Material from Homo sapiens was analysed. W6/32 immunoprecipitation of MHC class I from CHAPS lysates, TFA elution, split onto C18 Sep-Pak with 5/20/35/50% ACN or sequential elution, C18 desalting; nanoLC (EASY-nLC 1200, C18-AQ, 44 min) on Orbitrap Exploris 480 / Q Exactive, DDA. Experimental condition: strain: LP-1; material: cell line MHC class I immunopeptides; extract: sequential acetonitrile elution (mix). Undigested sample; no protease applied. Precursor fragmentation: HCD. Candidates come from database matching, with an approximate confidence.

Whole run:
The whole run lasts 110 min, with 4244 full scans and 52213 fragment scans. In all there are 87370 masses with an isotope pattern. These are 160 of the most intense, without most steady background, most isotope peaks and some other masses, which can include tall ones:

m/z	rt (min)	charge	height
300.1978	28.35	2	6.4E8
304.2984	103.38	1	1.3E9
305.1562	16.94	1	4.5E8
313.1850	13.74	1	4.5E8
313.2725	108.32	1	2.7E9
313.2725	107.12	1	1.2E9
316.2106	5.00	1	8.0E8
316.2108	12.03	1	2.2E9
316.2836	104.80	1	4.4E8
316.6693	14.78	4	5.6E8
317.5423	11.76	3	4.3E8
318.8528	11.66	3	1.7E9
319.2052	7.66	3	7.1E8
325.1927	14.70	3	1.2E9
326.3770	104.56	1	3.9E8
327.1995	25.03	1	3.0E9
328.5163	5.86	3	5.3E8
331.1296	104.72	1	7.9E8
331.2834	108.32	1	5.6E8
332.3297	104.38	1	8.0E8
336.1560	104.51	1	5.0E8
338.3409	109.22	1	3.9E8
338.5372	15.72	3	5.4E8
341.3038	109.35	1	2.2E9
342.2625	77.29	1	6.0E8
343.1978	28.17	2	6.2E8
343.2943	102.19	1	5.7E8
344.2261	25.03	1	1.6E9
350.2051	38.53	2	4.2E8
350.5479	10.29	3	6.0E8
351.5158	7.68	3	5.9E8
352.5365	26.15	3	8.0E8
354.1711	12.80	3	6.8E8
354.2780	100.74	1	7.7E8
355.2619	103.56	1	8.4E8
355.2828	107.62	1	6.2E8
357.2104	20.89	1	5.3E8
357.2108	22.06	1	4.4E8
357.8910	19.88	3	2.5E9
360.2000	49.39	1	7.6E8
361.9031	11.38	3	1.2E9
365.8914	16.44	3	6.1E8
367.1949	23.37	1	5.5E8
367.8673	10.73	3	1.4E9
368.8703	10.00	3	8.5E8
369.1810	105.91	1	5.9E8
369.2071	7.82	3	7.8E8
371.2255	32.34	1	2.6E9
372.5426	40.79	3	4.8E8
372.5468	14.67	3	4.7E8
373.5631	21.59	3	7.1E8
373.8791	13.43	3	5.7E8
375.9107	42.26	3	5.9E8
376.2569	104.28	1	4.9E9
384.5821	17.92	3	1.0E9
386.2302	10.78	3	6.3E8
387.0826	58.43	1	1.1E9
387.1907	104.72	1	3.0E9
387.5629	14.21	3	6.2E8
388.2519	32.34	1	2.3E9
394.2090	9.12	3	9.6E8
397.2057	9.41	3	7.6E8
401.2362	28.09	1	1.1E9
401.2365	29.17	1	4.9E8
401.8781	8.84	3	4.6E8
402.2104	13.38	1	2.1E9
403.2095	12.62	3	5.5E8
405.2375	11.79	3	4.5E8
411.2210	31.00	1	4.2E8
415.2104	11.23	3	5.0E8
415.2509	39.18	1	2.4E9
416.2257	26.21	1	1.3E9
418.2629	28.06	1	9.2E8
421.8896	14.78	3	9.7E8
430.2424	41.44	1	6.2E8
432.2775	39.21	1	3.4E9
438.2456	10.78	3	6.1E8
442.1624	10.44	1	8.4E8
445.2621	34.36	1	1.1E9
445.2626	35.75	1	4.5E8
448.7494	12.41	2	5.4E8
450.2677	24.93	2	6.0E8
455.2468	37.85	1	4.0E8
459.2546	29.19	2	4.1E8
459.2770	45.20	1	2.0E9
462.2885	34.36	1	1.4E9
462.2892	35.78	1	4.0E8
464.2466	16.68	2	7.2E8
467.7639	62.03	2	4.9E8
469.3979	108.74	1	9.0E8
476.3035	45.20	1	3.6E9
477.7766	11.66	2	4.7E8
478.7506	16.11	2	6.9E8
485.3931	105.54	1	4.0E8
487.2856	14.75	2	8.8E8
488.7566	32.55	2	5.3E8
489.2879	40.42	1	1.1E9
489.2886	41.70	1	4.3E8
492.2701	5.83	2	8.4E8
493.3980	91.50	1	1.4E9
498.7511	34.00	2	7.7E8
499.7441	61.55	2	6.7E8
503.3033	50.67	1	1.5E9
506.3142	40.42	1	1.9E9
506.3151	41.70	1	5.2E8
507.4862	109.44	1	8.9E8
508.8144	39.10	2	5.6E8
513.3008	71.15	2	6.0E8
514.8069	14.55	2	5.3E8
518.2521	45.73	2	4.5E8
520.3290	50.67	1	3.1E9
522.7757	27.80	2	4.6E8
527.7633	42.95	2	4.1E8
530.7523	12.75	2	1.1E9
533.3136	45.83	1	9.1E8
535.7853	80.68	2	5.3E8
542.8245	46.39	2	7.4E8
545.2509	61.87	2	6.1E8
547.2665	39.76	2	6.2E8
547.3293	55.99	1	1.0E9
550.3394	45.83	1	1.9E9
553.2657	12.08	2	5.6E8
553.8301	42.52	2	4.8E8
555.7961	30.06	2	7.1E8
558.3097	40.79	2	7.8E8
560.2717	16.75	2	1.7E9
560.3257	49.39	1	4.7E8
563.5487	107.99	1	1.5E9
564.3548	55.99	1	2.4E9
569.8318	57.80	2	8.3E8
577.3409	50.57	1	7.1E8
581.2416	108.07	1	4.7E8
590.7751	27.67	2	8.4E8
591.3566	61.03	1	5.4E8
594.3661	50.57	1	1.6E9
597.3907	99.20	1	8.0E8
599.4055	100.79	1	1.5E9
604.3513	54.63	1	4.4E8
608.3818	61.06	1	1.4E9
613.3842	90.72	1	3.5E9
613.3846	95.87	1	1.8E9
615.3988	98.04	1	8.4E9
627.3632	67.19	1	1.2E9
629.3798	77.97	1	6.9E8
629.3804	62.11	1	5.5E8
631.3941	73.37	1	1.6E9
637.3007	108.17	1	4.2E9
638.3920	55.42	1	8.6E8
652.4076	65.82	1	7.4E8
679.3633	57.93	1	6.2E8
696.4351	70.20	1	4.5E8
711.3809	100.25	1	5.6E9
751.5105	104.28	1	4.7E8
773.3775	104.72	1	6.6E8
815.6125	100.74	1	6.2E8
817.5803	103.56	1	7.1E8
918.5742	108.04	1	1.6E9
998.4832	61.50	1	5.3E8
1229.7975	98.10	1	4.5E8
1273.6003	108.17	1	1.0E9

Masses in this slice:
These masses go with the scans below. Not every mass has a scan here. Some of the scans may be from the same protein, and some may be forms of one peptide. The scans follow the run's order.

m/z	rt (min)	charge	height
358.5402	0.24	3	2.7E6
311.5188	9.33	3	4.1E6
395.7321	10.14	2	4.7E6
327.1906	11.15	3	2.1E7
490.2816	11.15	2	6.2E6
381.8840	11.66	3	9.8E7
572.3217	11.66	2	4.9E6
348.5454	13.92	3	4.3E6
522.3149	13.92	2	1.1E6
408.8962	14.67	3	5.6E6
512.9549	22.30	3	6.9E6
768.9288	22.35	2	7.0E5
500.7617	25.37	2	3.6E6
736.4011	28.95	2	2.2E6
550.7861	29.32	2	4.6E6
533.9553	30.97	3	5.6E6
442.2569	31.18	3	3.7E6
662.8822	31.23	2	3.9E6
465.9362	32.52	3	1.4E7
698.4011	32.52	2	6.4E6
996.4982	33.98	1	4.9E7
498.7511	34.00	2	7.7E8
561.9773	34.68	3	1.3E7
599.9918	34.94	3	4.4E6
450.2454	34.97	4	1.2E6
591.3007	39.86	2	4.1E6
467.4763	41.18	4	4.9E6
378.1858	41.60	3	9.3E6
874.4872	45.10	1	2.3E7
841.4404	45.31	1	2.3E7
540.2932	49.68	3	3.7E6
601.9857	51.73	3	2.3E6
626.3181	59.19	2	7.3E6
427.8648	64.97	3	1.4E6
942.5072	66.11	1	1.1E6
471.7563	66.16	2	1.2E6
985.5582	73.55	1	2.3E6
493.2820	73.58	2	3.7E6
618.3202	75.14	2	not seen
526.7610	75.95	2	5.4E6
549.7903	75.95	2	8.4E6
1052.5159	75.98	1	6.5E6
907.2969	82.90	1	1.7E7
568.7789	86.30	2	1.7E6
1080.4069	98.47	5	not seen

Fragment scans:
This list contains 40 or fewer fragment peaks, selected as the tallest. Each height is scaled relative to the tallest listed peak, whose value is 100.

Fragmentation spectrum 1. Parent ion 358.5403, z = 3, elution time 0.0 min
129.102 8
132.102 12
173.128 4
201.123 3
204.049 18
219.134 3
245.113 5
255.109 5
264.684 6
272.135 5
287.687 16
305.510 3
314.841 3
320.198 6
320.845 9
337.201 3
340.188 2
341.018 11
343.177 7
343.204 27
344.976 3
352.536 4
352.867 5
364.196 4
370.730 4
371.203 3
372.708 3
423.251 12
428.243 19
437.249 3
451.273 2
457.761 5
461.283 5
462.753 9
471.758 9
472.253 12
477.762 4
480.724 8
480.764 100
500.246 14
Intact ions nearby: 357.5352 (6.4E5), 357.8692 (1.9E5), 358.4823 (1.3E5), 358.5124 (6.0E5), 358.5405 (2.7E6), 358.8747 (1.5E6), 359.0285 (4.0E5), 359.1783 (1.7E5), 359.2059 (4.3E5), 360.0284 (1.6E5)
Ranking:
1. DRVEARKSL (confidence 99%)
Assignments: 132.102 = y1; 201.123 = y2-H2O; 219.134 = y2; 255.109 = b2-NH3; 272.135 = b2; 287.687 = y5++; 320.198 = y8+++; 343.204 = a3; 352.536 = parent-H2O+++; 352.867 = parent-NH3+++; 364.196 = b6++; 371.203 = b3; 428.243 = b7++; 462.753 = b8-H2O++; 471.758 = b8++; 472.253 = a4; 500.246 = b4

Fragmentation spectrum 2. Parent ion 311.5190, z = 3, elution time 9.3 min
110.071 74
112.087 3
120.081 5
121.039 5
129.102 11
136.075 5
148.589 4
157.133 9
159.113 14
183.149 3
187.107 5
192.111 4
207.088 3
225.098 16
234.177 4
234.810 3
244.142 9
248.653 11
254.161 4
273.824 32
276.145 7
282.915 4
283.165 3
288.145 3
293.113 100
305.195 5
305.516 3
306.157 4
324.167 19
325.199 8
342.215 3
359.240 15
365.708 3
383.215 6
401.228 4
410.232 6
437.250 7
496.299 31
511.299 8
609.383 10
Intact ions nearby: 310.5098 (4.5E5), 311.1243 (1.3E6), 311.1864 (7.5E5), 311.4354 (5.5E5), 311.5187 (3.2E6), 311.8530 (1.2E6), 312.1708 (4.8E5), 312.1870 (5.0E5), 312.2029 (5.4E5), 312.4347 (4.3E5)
Ranking:
1. HSVLHRAL (confidence 99%)
Assignments: 110.071 = immonium H; 112.087 = immonium R-NH3; 159.113 = SV-CO internal; 187.107 = SV internal; 207.088 = b2-H2O; 225.098 = b2; 248.653 = y4++; 305.195 = y5++; 305.516 = parent-H2O+++; 306.157 = b3-H2O; 324.167 = b3; 342.215 = y3-NH3; 359.240 = y3; 365.708 = b6++; 401.228 = b7++; 437.250 = b4; 496.299 = y4; 609.383 = y5

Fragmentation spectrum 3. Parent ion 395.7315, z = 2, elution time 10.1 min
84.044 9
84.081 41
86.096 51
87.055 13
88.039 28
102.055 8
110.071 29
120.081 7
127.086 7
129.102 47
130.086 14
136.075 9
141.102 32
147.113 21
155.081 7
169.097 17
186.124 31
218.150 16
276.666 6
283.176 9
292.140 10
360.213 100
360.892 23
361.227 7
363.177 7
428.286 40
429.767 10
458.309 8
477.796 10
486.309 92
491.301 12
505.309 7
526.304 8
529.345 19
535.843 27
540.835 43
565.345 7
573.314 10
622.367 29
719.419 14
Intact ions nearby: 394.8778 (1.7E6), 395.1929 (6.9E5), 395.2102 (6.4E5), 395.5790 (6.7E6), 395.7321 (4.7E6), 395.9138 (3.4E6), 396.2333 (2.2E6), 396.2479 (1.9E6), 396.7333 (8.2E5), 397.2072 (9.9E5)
Ranking:
1. APGHPLAK (confidence 99%)
Assignments: 84.081 = immonium K-NH3; 86.096 = immonium L/I; 110.071 = immonium H; 127.086 = PG-CO internal; 129.102 = y1-H2O; 130.086 = y1-NH3; 141.102 = a2; 147.113 = y1; 155.081 = PG internal; 169.097 = b2; 218.150 = y2; 283.176 = y5++; 292.140 = PGH internal; 360.213 = y7++; 363.177 = b4; 428.286 = y4; 565.345 = y5; 573.314 = b6; 622.367 = y6; 719.419 = y7

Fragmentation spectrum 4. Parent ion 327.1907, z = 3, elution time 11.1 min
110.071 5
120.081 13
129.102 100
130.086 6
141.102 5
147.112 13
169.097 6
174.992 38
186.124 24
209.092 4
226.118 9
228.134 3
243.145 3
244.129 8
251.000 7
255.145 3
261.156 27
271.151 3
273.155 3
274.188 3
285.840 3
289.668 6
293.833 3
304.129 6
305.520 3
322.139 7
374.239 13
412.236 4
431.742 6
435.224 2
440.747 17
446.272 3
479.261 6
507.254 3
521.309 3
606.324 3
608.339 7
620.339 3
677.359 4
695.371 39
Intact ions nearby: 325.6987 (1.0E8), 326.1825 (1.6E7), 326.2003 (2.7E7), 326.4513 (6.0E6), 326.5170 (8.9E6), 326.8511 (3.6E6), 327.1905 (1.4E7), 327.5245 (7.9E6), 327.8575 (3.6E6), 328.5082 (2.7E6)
Ranking:
1. VGKSSFINK (confidence 99%)
Assignments: 120.081 = immonium F; 129.102 = a2; 130.086 = y1-NH3; 147.112 = y1; 186.124 = GK internal; 228.134 = IN internal; 243.145 = y2-H2O; 244.129 = y2-NH3; 255.145 = GKS-H2O internal; 261.156 = y2; 273.155 = GKS internal; 304.129 = SSF-H2O internal; 322.139 = SSF internal; 374.239 = y3; 412.236 = y7++; 431.742 = y8-H2O++; 435.224 = SSFI internal; 440.747 = y8++; 521.309 = y4; 606.324 = b6; 608.339 = y5; 677.359 = y6-H2O; 695.371 = y6

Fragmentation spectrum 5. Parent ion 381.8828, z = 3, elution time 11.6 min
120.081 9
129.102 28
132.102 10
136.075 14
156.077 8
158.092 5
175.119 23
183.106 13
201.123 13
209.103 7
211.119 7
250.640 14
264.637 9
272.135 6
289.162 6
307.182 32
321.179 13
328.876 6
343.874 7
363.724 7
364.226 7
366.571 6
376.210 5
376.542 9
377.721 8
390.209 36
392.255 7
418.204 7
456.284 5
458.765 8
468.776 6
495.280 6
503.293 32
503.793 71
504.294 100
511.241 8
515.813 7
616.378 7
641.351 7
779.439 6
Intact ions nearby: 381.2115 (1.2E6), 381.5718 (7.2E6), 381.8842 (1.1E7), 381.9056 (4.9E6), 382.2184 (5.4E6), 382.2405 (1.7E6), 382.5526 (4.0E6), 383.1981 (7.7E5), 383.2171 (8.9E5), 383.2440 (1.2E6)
Ranking:
1. HARYILTNR (confidence 99%)
Assignments: 136.075 = immonium Y; 158.092 = y1-NH3; 175.119 = y1; 183.106 = b3++; 209.103 = b2; 264.637 = b4++; 272.135 = y2-NH3; 289.162 = y2; 321.179 = b5++; 376.210 = parent-NH3+++; 377.721 = b6++; 390.209 = y3; 495.280 = y8-NH3++; 503.293 = y4; 503.793 = y8++; 504.294 = ARYI internal; 511.241 = b4-NH3; 616.378 = y5; 641.351 = b5; 779.439 = y6

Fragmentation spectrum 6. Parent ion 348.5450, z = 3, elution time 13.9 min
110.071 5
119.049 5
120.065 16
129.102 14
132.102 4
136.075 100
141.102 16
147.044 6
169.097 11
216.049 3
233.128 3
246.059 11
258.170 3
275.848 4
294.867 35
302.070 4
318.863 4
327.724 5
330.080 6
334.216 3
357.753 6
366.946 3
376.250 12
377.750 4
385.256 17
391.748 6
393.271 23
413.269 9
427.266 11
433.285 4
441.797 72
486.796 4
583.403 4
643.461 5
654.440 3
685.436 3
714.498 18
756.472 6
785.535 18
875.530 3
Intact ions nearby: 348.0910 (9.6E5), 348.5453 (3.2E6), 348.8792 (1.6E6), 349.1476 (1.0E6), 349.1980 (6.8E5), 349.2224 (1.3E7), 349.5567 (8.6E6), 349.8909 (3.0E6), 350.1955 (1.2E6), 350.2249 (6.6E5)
Ranking:
1. APSKSRLLAT (confidence 90%)
Assignments: 120.065 = y1; 141.102 = a2; 169.097 = b2; 427.266 = b8++; 486.796 = y9++; 875.530 = y8

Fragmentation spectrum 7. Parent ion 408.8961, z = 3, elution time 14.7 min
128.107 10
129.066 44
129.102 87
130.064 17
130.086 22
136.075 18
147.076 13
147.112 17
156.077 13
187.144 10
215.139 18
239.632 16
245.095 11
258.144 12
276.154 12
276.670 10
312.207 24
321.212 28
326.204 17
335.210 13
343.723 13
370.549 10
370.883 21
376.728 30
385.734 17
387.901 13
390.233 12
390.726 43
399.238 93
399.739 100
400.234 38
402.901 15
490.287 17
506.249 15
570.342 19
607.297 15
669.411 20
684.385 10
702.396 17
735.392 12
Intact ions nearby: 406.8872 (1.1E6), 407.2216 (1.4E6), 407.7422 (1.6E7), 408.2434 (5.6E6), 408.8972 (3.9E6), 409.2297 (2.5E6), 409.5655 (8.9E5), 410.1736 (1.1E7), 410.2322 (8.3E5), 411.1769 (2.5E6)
Ranking:
1. RYWTKTIEK (confidence 99%)
Assignments: 129.102 = y1-H2O; 130.086 = y1-NH3; 136.075 = immonium Y; 147.112 = y1; 258.144 = y2-H2O; 276.154 = y2; 490.287 = y4; 506.249 = b3; 607.297 = b4; 702.396 = y6-NH3; 735.392 = b5

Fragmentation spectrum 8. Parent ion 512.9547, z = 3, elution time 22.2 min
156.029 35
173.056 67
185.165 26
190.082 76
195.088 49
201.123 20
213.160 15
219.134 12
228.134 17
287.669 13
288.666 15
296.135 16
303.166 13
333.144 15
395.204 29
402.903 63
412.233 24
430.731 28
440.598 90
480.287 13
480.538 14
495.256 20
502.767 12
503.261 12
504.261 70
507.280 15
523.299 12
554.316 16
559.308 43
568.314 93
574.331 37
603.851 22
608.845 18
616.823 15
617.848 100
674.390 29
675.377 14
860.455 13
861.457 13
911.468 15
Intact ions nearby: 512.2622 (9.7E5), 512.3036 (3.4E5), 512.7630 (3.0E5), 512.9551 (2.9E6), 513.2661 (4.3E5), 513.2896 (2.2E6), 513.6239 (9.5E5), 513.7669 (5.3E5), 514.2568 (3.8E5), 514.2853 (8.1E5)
Ranking:
1. HGTVKAENGKLVING (confidence 99%)
Assignments: 173.056 = y2-NH3; 185.165 = LV-CO internal; 190.082 = y2; 195.088 = b2; 201.123 = TV internal; 213.160 = LV internal; 228.134 = IN internal; 288.666 = b6-H2O++; 296.135 = b3; 303.166 = y3; 395.204 = b4; 502.767 = b10-H2O++; 503.261 = b10-NH3++; 507.280 = parent-NH3+++; 523.299 = b5; 559.308 = b11-H2O++; 568.314 = b11++; 608.845 = b12-H2O++; 617.848 = b12++; 674.390 = b13++

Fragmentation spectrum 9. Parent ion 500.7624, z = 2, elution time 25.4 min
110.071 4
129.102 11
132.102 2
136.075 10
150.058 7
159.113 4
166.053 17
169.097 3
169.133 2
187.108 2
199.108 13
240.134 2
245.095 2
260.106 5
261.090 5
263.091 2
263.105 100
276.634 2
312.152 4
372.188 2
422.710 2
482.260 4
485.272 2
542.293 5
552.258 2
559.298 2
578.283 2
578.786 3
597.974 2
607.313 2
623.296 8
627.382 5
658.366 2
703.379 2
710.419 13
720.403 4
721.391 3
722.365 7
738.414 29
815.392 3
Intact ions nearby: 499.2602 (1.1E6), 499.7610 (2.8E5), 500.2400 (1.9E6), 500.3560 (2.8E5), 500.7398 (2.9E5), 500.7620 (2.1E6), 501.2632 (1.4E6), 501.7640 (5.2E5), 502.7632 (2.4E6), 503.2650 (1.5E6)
Ranking:
1. KQDLGPVPM(+15.99) (confidence 99%)
Assignments: 166.053 = y1; 199.108 = y2-CH4SO; 240.134 = b2-NH3; 245.095 = y2-H2O; 263.105 = y2; 372.188 = b3; 485.272 = b4; 542.293 = b5; 710.419 = a7; 720.403 = b7-H2O; 721.391 = b7-NH3; 738.414 = b7

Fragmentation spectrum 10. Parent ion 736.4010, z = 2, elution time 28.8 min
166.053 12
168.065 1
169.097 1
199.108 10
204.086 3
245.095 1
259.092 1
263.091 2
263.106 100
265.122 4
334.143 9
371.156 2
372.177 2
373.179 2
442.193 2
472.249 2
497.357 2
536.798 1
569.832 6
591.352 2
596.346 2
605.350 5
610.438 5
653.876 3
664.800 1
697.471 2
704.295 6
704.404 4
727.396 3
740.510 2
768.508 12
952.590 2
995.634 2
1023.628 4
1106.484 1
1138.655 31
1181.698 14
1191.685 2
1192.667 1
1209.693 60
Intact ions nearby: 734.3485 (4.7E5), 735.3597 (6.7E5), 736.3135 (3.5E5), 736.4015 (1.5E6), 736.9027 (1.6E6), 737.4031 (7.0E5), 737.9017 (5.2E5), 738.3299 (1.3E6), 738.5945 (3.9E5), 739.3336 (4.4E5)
Ranking:
1. KRVIISAPSADAPM(+15.99) (confidence 99%)
Assignments: 166.053 = y1; 169.097 = AP internal; 199.108 = y2-CH4SO; 245.095 = y2-H2O; 263.106 = y2; 334.143 = y3; 371.156 = PSAD internal; 442.193 = PSADA internal; 497.357 = b4; 569.832 = b11++; 596.346 = b12-H2O++; 605.350 = b12++; 610.438 = b5; 653.876 = b13++; 697.471 = b6; 704.295 = y7; 704.404 = parent-CH4SO++; 727.396 = parent-H2O++; 740.510 = a7; 768.508 = b7; 952.590 = b9; 995.634 = a10; 1023.628 = b10; 1138.655 = b11; 1181.698 = a12; 1191.685 = b12-H2O; 1192.667 = b12-NH3; 1209.693 = b12

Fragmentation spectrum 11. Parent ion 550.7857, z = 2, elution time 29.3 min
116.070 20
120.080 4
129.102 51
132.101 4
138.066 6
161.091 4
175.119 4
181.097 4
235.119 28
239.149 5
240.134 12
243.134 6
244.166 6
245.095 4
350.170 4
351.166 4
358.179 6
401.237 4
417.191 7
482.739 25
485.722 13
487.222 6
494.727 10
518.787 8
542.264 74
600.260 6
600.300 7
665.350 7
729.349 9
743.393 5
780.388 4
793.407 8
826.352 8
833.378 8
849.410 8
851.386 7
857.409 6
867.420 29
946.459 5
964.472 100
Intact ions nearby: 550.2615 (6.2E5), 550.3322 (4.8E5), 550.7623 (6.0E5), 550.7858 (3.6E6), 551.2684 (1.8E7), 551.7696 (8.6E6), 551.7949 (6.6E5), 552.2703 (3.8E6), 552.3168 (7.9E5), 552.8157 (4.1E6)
Ranking:
1. M(+15.99)PIEIEQKP (confidence 99%)
Assignments: 116.070 = y1; 181.097 = b2-CH4SO; 244.166 = y2; 245.095 = b2; 358.179 = b3; 487.222 = b4; 518.787 = parent-CH4SO++; 665.350 = b6-CH4SO; 729.349 = b6; 743.393 = y6; 793.407 = b7-CH4SO; 857.409 = b7

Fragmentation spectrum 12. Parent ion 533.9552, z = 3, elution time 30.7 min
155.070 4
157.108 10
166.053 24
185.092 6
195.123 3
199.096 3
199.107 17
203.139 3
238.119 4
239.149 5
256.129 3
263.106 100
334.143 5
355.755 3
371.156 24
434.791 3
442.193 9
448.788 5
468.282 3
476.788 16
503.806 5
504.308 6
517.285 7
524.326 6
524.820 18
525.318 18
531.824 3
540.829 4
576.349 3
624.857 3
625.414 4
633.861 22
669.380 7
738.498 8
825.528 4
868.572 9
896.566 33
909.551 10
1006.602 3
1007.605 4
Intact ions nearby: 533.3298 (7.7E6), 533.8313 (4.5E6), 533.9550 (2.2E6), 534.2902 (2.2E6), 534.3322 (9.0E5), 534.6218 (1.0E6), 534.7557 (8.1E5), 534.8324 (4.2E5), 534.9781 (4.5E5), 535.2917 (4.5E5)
Relative to scan 10, this peptide measures about 128.06 Da heavier. The peaks in common include that scan's y1, y2 and y3. Moved by the same mass, divided by the ion's charge: scan 10's b4 to 625.414 (b6 here), b5 to 738.498 (b7 here), b6 to 825.528 (b8 here), b7 to 896.566 (b9 here), b11++ to 633.861 (b13++ here).
Ranking:
1. GAKRVIISAPSADAPM(+15.99) (confidence 99%)
Assignments: 166.053 = y1; 185.092 = PS internal; 199.107 = y2-CH4SO; 238.119 = SAP-H2O internal; 239.149 = b3-H2O; 256.129 = SAP internal; 263.106 = y2; 334.143 = y3; 371.156 = PSAD internal; 442.193 = PSADA internal; 448.788 = b9++; 531.824 = b11-H2O++; 540.829 = b11++; 576.349 = b12++; 624.857 = b13-H2O++; 625.414 = b6; 633.861 = b13++; 669.380 = b14++; 738.498 = b7; 825.528 = b8; 868.572 = a9; 896.566 = b9

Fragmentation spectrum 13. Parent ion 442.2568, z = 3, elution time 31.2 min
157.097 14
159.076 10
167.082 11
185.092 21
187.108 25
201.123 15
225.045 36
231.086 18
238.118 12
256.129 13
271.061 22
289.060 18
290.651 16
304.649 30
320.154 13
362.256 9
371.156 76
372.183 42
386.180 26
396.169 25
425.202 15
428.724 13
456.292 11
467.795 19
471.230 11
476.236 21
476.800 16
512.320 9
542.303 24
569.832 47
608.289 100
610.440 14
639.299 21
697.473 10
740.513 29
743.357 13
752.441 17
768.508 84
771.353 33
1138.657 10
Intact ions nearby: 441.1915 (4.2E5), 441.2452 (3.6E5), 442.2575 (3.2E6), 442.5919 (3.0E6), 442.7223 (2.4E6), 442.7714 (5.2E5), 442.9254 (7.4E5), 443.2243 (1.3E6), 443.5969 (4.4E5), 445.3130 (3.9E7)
Against scan 10, this peptide measures about 147.04 Da lighter. Recurring here: scan 10's b5, b6, b7, b11 and b11++. Moved by the same mass: that scan's y3 to 187.108 (y2 here).
Ranking:
1. KRVIISAPSADAP (confidence 99%)
Assignments: 187.108 = y2; 238.118 = SAP-H2O internal; 256.129 = SAP internal; 371.156 = PSAD internal; 467.795 = b9-H2O++; 476.800 = b9++; 512.320 = b10++; 569.832 = b11++; 610.440 = b5; 697.473 = b6; 740.513 = a7; 768.508 = b7; 1138.657 = b11

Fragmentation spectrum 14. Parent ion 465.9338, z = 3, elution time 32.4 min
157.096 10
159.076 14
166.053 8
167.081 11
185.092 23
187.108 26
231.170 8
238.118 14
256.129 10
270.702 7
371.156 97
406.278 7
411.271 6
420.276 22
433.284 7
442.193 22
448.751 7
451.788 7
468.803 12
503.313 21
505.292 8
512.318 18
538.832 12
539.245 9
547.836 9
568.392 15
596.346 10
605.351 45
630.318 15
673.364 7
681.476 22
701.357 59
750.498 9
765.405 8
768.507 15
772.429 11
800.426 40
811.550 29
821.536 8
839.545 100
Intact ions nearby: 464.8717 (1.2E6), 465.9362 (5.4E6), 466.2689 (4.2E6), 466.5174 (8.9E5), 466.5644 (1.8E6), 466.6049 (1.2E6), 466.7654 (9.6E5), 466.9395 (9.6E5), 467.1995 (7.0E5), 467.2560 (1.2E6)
Compared with scan 13, the neutral mass is about 71.03 Da heavier. Shared peaks include that scan's y2. Shifted by that mass, divided by the ion's charge: that scan's b5 to 681.476 (b6 here), b6 to 768.507 (b7 here), b7 to 839.545 (b8 here), b9++ to 512.318 (b10++ here), b10++ to 547.836 (b11++ here).
Ranking:
1. AKRVIISAPSADAP (confidence 90%)
Assignments: 157.096 = PS-CO internal; 159.076 = SA internal; 167.081 = PS-H2O internal; 185.092 = PS internal; 187.108 = y2; 238.118 = SAP-H2O internal; 256.129 = SAP internal; 371.156 = PSAD internal; 411.271 = b8-H2O++; 420.276 = b8++; 442.193 = y5-H2O; 468.803 = b9++; 503.313 = b10-H2O++; 512.318 = b10++; 538.832 = b11-H2O++; 539.245 = y6-H2O; 547.836 = b11++; 568.392 = b5; 596.346 = b12-H2O++; 605.351 = b12++; 681.476 = b6; 750.498 = b7-H2O; 768.507 = b7; 811.550 = a8; 821.536 = b8-H2O; 839.545 = b8

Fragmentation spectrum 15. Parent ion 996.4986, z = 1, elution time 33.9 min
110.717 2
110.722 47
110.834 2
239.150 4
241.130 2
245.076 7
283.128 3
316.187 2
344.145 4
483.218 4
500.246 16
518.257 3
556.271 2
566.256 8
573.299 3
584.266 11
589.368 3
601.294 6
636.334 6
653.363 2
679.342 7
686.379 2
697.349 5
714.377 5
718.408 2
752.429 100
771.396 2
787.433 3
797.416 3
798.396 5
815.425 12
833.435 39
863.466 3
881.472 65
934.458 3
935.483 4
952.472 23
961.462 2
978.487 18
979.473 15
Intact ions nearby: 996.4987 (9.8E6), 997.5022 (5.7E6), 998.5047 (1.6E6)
Ranking:
1. DEVRTLTY (confidence 99%)
Assignments: 245.076 = b2; 283.128 = y2; 316.187 = TLT internal; 344.145 = b3; 483.218 = b4-NH3; 500.246 = b4; 573.299 = a5; 584.266 = b5-NH3; 601.294 = b5; 636.334 = y5-NH3; 653.363 = y5; 686.379 = a6; 697.349 = b6-NH3; 714.377 = b6; 752.429 = y6; 787.433 = a7; 797.416 = b7-H2O; 798.396 = b7-NH3; 815.425 = b7; 863.466 = y7-H2O; 881.472 = y7; 978.487 = parent-H2O; 979.473 = parent-NH3

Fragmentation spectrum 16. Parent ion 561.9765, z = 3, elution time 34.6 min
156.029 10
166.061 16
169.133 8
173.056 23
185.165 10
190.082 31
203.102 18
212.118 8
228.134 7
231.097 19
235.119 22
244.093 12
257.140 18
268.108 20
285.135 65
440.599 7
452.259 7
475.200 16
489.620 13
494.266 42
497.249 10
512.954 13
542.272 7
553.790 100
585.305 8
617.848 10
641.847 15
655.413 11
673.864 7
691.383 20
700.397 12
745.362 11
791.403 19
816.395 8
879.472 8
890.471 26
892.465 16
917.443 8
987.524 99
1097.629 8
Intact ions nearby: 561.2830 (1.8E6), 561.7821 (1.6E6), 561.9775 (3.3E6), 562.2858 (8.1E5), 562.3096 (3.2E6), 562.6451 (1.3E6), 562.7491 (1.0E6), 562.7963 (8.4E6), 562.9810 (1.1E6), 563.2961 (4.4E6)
Compared with scan 8, the neutral mass is about 147.07 Da heavier. Shared peaks include that scan's y2. Moved by the same mass, divided by the ion's charge: that scan's b4 to 542.272 (b5 here), b11++ to 641.847 (b12++ here), b12++ to 691.383 (b13++ here).
Ranking:
1. FHGTVKAENGKLVING (confidence 90%)
Assignments: 173.056 = y2-NH3; 190.082 = y2; 257.140 = a2; 285.135 = b2; 512.954 = y15+++; 542.272 = b5; 585.305 = b11++; 641.847 = b12++; 691.383 = b13++; 700.397 = y14++

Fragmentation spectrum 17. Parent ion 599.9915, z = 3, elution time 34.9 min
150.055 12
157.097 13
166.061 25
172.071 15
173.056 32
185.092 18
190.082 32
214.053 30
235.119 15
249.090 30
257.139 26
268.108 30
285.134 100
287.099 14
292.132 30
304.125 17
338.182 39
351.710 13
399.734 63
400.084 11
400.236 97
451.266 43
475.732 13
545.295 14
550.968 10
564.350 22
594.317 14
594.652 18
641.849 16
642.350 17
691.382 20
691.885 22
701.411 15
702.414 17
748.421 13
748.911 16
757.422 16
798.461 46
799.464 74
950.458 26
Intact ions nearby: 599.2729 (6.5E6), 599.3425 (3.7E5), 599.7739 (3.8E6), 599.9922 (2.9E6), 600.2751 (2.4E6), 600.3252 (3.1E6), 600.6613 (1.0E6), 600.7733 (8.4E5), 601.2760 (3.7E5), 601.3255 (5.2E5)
Relative to scan 16, the neutral mass is about 114.04 Da heavier. Shared peaks include scan 16's b2, b12++ and b13++. Shifted by that mass, divided by the ion's charge: scan 16's y2 to 304.125 (y3 here), y14++ to 757.422 (y15++ here), y15+++ to 550.968 (y16+++ here).
Ranking:
1. FHGTVKAENGKLVINGN (confidence 90%)
Assignments: 172.071 = y2-H2O; 173.056 = y2-NH3; 190.082 = y2; 257.139 = a2; 285.134 = b2; 287.099 = y3-NH3; 304.125 = y3; 550.968 = y16+++; 594.317 = parent-NH3+++; 594.652 = parent-NH3+++ isotope; 641.849 = b12++; 642.350 = b12++ isotope; 691.382 = b13++; 691.885 = b13++ isotope; 748.421 = y15-H2O++; 748.911 = y15-NH3++; 757.422 = y15++

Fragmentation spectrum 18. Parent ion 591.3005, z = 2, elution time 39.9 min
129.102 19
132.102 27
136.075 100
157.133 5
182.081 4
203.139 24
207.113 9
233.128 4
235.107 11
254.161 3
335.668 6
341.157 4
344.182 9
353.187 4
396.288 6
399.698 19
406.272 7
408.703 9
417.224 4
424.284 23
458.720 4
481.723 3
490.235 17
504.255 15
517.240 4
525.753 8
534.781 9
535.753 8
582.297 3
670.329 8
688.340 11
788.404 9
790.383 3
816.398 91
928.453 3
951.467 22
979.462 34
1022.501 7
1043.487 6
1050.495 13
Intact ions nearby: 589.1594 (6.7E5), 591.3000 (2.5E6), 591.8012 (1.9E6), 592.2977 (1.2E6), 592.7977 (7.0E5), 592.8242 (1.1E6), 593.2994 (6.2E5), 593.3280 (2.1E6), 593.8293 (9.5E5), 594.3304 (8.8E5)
Ranking:
1. RPYSPSQYAL (confidence 99%)
Assignments: 132.102 = y1; 136.075 = immonium Y; 203.139 = y2; 207.113 = YA-CO internal; 235.107 = YA internal; 254.161 = b2; 335.668 = b6-H2O++; 399.698 = b7-H2O++; 408.703 = b7++; 417.224 = b3; 481.723 = b8-NH3++; 490.235 = b8++; 504.255 = b4; 517.240 = b9-NH3++; 525.753 = b9++; 582.297 = parent-H2O++; 670.329 = b6-H2O; 688.340 = b6; 788.404 = a7; 816.398 = b7; 951.467 = a8; 979.462 = b8; 1022.501 = a9; 1050.495 = b9

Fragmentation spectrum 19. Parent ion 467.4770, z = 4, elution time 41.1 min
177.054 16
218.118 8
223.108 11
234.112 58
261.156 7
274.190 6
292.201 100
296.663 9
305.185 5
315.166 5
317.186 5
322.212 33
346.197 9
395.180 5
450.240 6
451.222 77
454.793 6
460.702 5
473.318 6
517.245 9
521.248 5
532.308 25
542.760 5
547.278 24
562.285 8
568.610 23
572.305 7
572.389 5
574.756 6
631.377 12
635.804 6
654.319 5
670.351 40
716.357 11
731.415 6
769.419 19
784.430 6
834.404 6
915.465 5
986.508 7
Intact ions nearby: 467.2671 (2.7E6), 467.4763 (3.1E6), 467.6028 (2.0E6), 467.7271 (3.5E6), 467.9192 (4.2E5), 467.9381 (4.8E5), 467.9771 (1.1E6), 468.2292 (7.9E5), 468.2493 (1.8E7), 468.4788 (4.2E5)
Ranking:
1. YSNRVVDLMAHM(+15.99)ASKE (confidence 80%)
2. YSNRVVDLM(+15.99)AHMASKE (confidence 10%)
Assignments under the best match: 223.108 = a2; 395.180 = y7++; 460.702 = y8++; 517.245 = y9++; 521.248 = b4; 542.760 = y10-CH4SO++; 568.610 = y15+++; 574.756 = y10++; 654.319 = y6-CH4SO; 834.404 = b7

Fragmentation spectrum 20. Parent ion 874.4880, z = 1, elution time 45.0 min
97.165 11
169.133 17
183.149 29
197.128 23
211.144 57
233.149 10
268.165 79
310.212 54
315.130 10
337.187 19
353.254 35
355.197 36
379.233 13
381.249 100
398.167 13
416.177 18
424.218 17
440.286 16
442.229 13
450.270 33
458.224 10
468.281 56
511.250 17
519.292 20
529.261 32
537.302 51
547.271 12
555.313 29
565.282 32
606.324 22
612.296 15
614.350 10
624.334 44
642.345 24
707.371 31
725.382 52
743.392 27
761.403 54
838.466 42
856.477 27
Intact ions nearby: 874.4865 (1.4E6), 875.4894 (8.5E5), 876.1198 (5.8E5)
Ranking:
1. LPVASSSTL (confidence 99%)
Assignments: 169.133 = PV-CO internal; 183.149 = a2; 197.128 = PV internal; 211.144 = b2; 233.149 = y2; 268.165 = PVA internal; 310.212 = b3; 353.254 = a4; 355.197 = PVAS internal; 381.249 = b4; 440.286 = a5; 442.229 = PVASS internal; 450.270 = b5-H2O; 468.281 = b5; 529.261 = PVASSS internal; 537.302 = b6-H2O; 547.271 = y6-H2O; 555.313 = b6; 565.282 = y6; 614.350 = a7; 624.334 = b7-H2O; 642.345 = b7; 725.382 = b8-H2O; 743.392 = b8; 761.403 = y8; 856.477 = parent-H2O

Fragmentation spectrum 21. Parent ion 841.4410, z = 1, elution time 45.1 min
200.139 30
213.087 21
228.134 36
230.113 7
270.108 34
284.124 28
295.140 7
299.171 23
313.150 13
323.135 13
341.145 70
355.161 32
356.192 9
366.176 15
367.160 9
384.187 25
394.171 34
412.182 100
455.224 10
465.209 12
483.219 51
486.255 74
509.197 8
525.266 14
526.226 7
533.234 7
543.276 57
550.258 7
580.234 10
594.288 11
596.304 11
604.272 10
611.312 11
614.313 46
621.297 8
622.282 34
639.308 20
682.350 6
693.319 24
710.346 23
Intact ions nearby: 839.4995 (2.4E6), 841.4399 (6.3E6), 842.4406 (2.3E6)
Ranking:
1. NIAGPDAAL (confidence 99%)
Assignments: 200.139 = a2; 213.087 = PD internal; 228.134 = b2; 270.108 = GPD internal; 284.124 = PDA internal; 299.171 = b3; 341.145 = AGPD internal; 355.161 = PDAA internal; 356.192 = b4; 486.255 = y5; 525.266 = y6-H2O; 543.276 = y6; 550.258 = b6-H2O; 596.304 = y7-H2O; 611.312 = a7; 614.313 = y7; 621.297 = b7-H2O; 622.282 = b7-NH3; 639.308 = b7; 682.350 = a8; 693.319 = b8-NH3; 710.346 = b8

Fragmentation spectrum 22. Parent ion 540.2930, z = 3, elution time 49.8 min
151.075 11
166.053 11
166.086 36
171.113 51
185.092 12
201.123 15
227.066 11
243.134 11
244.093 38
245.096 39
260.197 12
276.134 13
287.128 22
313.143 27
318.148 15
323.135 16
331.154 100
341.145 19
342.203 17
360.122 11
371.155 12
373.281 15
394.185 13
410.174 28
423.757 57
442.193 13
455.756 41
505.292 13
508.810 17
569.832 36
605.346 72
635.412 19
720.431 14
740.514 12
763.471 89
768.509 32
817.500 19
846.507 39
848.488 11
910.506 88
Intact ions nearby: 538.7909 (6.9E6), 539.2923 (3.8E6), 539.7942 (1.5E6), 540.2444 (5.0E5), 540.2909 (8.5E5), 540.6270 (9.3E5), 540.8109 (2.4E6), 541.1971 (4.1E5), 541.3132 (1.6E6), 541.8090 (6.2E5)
Compared with scan 10, this peptide measures about 147.07 Da heavier. Shared peaks include that scan's b7, b11++ and b12++. Moved by the same mass: that scan's y2 to 410.174 (y3 here).
Ranking:
1. KRVIISAPSADAPM(+15.99)F (confidence 90%)
Assignments: 166.086 = y1; 410.174 = y3; 569.832 = b11++; 605.346 = b12++; 740.514 = a7; 768.509 = b7
Likely co-fragmented peptide: AVM(+15.99)GAYVLLK [z=2] - 171.113 = b2; 260.197 = y2; 318.148 = b3; 373.281 = y3; 635.412 = y5; 763.471 = y7; 910.506 = y8

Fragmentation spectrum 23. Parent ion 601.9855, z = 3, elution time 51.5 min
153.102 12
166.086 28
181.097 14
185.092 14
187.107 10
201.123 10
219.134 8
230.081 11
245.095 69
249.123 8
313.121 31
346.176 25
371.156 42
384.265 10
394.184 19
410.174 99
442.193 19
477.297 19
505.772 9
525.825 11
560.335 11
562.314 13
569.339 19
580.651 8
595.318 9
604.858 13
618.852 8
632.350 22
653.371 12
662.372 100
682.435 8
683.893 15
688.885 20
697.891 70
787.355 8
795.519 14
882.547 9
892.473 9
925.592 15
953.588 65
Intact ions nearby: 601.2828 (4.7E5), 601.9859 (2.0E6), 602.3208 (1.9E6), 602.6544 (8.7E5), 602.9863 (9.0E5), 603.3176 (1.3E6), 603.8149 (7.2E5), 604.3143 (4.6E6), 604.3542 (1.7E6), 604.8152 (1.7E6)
Relative to scan 22, the neutral mass is about 185.08 Da heavier. Shared peaks include that scan's y1 and y3. Moved by the same mass, divided by the ion's charge: that scan's b7 to 953.588 (b10 here), b11++ to 662.372 (b14++ here), b12++ to 697.891 (b15++ here).
Ranking:
1. GGAKRVIISAPSADAPM(+15.99)F (confidence 99%)
Assignments: 166.086 = y1; 185.092 = PS internal; 201.123 = IS internal; 245.095 = PM(+15.99) internal; 249.123 = y2-CH4SO; 313.121 = y2; 346.176 = y3-CH4SO; 371.156 = PSAD internal; 410.174 = y3; 442.193 = PSADA internal; 477.297 = b10++; 525.825 = b11++; 560.335 = b12-H2O++; 569.339 = b12++; 580.651 = parent-CH4SO+++; 604.858 = b13++; 653.371 = b14-H2O++; 662.372 = b14++; 682.435 = b7; 688.885 = b15-H2O++; 697.891 = b15++; 795.519 = b8; 882.547 = b9; 925.592 = a10; 953.588 = b10

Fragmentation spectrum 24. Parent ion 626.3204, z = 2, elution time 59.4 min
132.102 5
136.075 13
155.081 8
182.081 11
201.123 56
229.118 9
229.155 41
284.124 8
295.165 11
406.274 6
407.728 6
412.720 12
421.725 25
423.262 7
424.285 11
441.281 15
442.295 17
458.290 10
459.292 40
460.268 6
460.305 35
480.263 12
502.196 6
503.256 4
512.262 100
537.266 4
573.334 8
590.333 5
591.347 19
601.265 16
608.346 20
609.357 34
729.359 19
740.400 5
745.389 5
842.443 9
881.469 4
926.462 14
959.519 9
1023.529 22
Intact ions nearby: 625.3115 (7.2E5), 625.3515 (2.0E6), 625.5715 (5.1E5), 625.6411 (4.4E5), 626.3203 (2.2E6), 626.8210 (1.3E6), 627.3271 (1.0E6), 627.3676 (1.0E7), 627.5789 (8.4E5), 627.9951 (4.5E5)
Ranking:
1. DIPGEAM(+15.99)VKLY (confidence 99%)
Assignments: 136.075 = immonium Y; 182.081 = y1; 201.123 = a2; 229.118 = b2; 284.124 = PGE internal; 295.165 = y2; 423.262 = y3; 480.263 = y9-CH4SO++; 502.196 = PGEAM(+15.99) internal; 503.256 = y9-H2O++; 512.262 = y9++; 601.265 = PGEAM(+15.99)V internal; 740.400 = y6; 926.462 = y8; 959.519 = y9-CH4SO; 1023.529 = y9

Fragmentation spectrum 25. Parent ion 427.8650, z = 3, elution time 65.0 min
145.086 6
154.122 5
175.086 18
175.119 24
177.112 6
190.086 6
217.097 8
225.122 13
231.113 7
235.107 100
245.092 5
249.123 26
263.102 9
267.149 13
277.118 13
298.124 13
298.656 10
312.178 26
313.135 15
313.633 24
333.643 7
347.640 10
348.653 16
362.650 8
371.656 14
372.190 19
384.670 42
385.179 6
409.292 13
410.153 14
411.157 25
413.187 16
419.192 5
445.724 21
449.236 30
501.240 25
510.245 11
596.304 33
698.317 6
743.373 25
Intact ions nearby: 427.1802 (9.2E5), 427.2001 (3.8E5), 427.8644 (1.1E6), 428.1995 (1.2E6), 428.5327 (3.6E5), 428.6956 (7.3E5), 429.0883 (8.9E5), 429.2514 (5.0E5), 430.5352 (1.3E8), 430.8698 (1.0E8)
Ranking:
1. DFEFFFHHR (confidence 99%)
Assignments: 175.119 = y1; 225.122 = y3++; 235.107 = a2; 245.092 = b2-H2O; 249.123 = FE-CO internal; 263.102 = b2; 277.118 = FE internal; 298.656 = y4++; 312.178 = y2; 372.190 = y5++; 445.724 = y6++; 449.236 = y3; 501.240 = y7-H2O++; 510.245 = y7++; 596.304 = y4; 743.373 = y5

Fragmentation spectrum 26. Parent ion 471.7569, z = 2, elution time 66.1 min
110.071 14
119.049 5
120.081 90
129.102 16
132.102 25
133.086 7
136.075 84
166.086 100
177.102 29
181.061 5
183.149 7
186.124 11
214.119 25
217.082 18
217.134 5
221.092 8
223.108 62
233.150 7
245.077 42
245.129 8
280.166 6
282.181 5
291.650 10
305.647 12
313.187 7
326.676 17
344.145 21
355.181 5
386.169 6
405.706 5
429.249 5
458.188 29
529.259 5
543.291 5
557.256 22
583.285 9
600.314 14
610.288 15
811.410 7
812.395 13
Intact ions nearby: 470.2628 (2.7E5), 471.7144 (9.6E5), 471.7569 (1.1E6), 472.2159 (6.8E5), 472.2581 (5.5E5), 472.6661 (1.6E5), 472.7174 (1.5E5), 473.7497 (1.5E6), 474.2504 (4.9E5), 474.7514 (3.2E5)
Ranking:
1. FPIANGPNL (confidence 99%)
Assignments: 120.081 = immonium F; 132.102 = y1; 217.134 = a2; 245.129 = b2; 282.181 = PIA internal; 429.249 = b4; 543.291 = b5; 583.285 = b6-NH3; 600.314 = b6; 811.410 = b8

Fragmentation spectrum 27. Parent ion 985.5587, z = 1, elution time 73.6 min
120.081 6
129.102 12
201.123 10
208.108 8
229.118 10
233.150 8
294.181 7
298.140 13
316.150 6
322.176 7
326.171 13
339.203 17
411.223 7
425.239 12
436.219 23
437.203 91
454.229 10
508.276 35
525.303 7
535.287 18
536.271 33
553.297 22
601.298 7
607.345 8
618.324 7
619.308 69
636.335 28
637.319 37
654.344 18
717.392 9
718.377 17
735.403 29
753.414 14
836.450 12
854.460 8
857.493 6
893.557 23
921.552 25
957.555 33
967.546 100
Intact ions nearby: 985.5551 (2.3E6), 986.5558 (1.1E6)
Ranking:
1. QPIDVTVTL (confidence 99%)
Assignments: 201.123 = VT internal; 229.118 = ID internal; 233.150 = y2; 298.140 = DVT-H2O internal; 316.150 = DVT internal; 326.171 = PID internal; 339.203 = b3; 425.239 = PIDV internal; 436.219 = b4-H2O; 437.203 = b4-NH3; 454.229 = b4; 525.303 = a5; 535.287 = b5-H2O; 536.271 = b5-NH3; 553.297 = b5; 636.335 = b6-H2O; 637.319 = b6-NH3; 654.344 = b6; 735.403 = b7-H2O; 753.414 = b7; 836.450 = b8-H2O; 854.460 = b8; 857.493 = y8; 967.546 = parent-H2O

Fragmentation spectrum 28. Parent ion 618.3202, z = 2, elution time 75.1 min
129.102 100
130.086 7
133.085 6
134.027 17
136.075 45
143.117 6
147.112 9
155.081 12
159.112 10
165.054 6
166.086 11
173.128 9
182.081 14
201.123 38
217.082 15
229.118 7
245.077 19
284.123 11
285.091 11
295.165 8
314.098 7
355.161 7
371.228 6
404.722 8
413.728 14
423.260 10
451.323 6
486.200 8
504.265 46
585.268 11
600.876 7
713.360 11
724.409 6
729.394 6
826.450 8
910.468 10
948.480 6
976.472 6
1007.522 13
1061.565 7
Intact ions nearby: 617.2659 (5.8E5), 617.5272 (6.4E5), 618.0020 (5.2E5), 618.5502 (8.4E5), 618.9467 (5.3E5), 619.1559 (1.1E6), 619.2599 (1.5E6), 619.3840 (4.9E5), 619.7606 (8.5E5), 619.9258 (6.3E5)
Compared with scan 24, the neutral mass is about 16.00 Da lighter. Recurring here: that scan's b2, y1, y2 and y3. Shifted by that mass, divided by the ion's charge: scan 24's y6 to 724.409, y8 to 910.468, y9 to 1007.522, y9++ to 504.265.
Ranking:
1. DIPGEAMVKLY (confidence 99%)
Assignments: 136.075 = immonium Y; 182.081 = y1; 201.123 = a2; 229.118 = b2; 284.123 = PGE internal; 295.165 = y2; 355.161 = PGEA internal; 423.260 = y3; 486.200 = PGEAM internal; 504.265 = y9++; 585.268 = PGEAMV internal; 724.409 = y6; 910.468 = y8; 1007.522 = y9

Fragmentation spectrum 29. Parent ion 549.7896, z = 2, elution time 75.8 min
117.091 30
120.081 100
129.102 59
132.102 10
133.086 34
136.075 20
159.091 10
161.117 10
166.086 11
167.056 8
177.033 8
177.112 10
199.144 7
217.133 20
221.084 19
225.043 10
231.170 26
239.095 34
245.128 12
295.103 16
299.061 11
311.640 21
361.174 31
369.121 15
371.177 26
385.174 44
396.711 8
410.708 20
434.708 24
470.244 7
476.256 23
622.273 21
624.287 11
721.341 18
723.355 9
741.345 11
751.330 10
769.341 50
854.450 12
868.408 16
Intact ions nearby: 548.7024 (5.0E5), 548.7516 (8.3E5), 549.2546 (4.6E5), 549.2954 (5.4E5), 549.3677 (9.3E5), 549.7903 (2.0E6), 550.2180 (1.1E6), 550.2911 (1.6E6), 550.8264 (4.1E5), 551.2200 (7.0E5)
Ranking:
1. FPWNSHVVL (confidence 99%)
Assignments: 120.081 = immonium F; 132.102 = y1; 159.091 = immonium W; 199.144 = VV internal; 217.133 = a2; 231.170 = y2; 245.128 = b2; 385.174 = b6++; 434.708 = b7++; 476.256 = y8++; 622.273 = PWNSH internal; 721.341 = PWNSHV internal; 741.345 = a6; 751.330 = b6-H2O; 769.341 = b6; 854.450 = y7; 868.408 = b7

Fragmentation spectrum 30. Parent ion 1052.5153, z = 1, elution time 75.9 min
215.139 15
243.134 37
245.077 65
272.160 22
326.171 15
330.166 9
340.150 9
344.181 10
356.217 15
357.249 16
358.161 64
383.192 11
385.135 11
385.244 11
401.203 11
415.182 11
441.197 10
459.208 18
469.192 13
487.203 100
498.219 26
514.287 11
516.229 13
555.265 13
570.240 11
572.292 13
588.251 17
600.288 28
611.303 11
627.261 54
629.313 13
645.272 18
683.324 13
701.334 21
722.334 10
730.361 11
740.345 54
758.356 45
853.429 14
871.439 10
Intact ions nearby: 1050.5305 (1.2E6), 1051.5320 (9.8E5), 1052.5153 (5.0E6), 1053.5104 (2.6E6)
Ranking:
1. DEIELTGIY (confidence 99%)
Assignments: 215.139 = LT internal; 243.134 = EI internal; 245.077 = b2; 272.160 = LTG internal; 326.171 = ELT-H2O internal; 330.166 = a3; 344.181 = ELT internal; 356.217 = IEL internal; 358.161 = b3; 385.244 = LTGI internal; 401.203 = ELTG internal; 459.208 = a4; 469.192 = b4-H2O; 487.203 = b4; 572.292 = a5; 600.288 = b5; 683.324 = b6-H2O; 701.334 = b6; 730.361 = a7; 740.345 = b7-H2O; 758.356 = b7; 853.429 = b8-H2O; 871.439 = b8

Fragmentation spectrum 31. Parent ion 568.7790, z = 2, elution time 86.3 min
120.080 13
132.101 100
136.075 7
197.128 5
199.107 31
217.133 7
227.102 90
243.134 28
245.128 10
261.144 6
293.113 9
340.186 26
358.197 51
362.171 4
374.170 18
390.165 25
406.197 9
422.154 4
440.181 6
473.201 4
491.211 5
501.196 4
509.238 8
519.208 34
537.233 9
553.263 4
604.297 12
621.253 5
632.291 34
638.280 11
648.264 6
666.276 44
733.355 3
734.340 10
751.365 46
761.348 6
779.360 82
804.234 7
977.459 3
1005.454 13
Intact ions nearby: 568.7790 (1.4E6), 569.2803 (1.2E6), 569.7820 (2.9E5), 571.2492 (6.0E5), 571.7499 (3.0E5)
Ranking:
1. FPEYELPEL (confidence 99%)
Assignments: 120.080 = immonium F; 132.101 = y1; 136.075 = immonium Y; 199.107 = PE-CO internal; 217.133 = a2; 227.102 = PE internal; 243.134 = y2-H2O; 245.128 = b2; 261.144 = y2; 293.113 = EY internal; 340.186 = y3-H2O; 358.197 = y3; 374.170 = b3; 390.165 = PEY internal; 406.197 = YEL internal; 422.154 = EYE internal; 509.238 = a4; 519.208 = PEYE internal; 537.233 = b4; 632.291 = PEYEL internal; 638.280 = a5; 648.264 = b5-H2O; 666.276 = b5; 751.365 = a6; 761.348 = b6-H2O; 779.360 = b6; 977.459 = a8; 1005.454 = b8

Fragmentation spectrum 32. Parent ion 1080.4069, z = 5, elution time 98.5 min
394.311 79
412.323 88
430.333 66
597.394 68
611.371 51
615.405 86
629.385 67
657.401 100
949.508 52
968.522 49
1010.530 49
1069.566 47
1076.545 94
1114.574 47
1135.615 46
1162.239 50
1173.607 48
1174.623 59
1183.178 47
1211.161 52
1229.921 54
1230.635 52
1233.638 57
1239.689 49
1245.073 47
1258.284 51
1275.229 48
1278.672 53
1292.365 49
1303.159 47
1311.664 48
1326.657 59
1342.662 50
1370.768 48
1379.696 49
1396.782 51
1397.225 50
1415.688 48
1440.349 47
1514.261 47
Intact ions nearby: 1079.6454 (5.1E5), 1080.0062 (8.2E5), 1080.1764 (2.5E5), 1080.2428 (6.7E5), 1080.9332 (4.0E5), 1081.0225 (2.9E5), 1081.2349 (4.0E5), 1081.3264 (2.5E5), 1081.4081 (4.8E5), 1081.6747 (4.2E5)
Ranking: unidentified

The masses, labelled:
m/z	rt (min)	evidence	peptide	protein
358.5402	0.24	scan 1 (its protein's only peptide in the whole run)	DRVEARKSL	SNX19 (rests on one peptide)
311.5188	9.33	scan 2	HSVLHRAL	SFI1
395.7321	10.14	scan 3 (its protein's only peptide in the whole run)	APGHPLAK	FLVCR1 (rests on one peptide)
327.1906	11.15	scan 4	VGKSSFINK	GTPBP4
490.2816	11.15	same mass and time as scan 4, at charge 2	VGKSSFINK	GTPBP4
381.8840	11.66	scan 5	HARYILTNR	CSNK2B
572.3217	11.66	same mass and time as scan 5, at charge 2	HARYILTNR	CSNK2B
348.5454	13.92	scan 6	APSKSRLLAT	C4A (or a close relative)
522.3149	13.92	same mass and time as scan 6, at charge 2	APSKSRLLAT	C4A (or a close relative)
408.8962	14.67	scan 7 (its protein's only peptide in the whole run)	RYWTKTIEK	MSH6 (rests on one peptide)
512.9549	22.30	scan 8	HGTVKAENGKLVING	GAPDH
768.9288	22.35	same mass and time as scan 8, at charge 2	HGTVKAENGKLVING	GAPDH
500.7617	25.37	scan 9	KQDLGPVPM(+15.99)	CD74
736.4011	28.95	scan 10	KRVIISAPSADAPM(+15.99)	GAPDH
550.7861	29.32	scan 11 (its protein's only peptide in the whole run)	M(+15.99)PIEIEQKP	RPAP3 (rests on one peptide)
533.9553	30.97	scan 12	GAKRVIISAPSADAPM(+15.99)	GAPDH
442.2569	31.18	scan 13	KRVIISAPSADAP	GAPDH
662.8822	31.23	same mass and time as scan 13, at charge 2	KRVIISAPSADAP	GAPDH
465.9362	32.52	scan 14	AKRVIISAPSADAP	GAPDH
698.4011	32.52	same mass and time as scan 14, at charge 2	AKRVIISAPSADAP	GAPDH
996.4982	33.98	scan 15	DEVRTLTY	PRMT1 (or a close relative)
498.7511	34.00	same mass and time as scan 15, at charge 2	DEVRTLTY	PRMT1 (or a close relative)
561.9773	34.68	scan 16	FHGTVKAENGKLVING	GAPDH
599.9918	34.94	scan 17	FHGTVKAENGKLVINGN	GAPDH
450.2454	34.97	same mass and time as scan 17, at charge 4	FHGTVKAENGKLVINGN	GAPDH
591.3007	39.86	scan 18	RPYSPSQYAL	NFE2L1
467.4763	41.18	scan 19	YSNRVVDLMAHM(+15.99)ASKE (site uncertain)	GAPDH
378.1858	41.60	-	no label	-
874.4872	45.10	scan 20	LPVASSSTL	NFE2L1
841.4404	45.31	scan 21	NIAGPDAAL	AHNAK
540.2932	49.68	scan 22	KRVIISAPSADAPM(+15.99)F	GAPDH
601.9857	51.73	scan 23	GGAKRVIISAPSADAPM(+15.99)F	GAPDH
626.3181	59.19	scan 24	DIPGEAM(+15.99)VKLY	CSNK2B
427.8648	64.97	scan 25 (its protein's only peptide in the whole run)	DFEFFFHHR	TBC1D31 (rests on one peptide)
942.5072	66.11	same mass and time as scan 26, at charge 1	FPIANGPNL	UBE3C
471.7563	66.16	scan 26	FPIANGPNL	UBE3C
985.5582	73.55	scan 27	QPIDVTVTL	PIEZO1
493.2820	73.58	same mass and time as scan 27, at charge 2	QPIDVTVTL	PIEZO1
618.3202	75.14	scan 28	DIPGEAMVKLY	CSNK2B
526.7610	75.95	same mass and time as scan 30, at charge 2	DEIELTGIY	MCM2
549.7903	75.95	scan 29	FPWNSHVVL	PIEZO1
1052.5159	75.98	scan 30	DEIELTGIY	MCM2
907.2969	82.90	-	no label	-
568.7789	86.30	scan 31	FPEYELPEL	SNAPC3
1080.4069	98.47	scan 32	no label	-

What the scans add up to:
- Scans 5, 24 and 28: 2 peptides of Casein kinase II subunit beta (CSNK2B, P67870). These scans cover residues 84-92 and 126-136 of its 215 residues.
- Scans 8, 10, 12, 13, 14, 16, 17, 19, 22 and 23: 10 peptides of Glyceraldehyde-3-phosphate dehydrogenase (GAPDH, P04406). These scans cover residues 56-72, 114-131 and 320-335 of its 335 residues.
- Scans 18 and 20: 2 peptides of Endoplasmic reticulum membrane sensor NFE2L1 (NFE2L1, Q14494). These scans cover residues 385-393 and 731-740 of its 772 residues.
- Scans 27 and 29: 2 peptides of Piezo-type mechanosensitive ion channel component 1 (PIEZO1, Q92508). These scans cover residues 1752-1760 and 2206-2214 of its 2521 residues.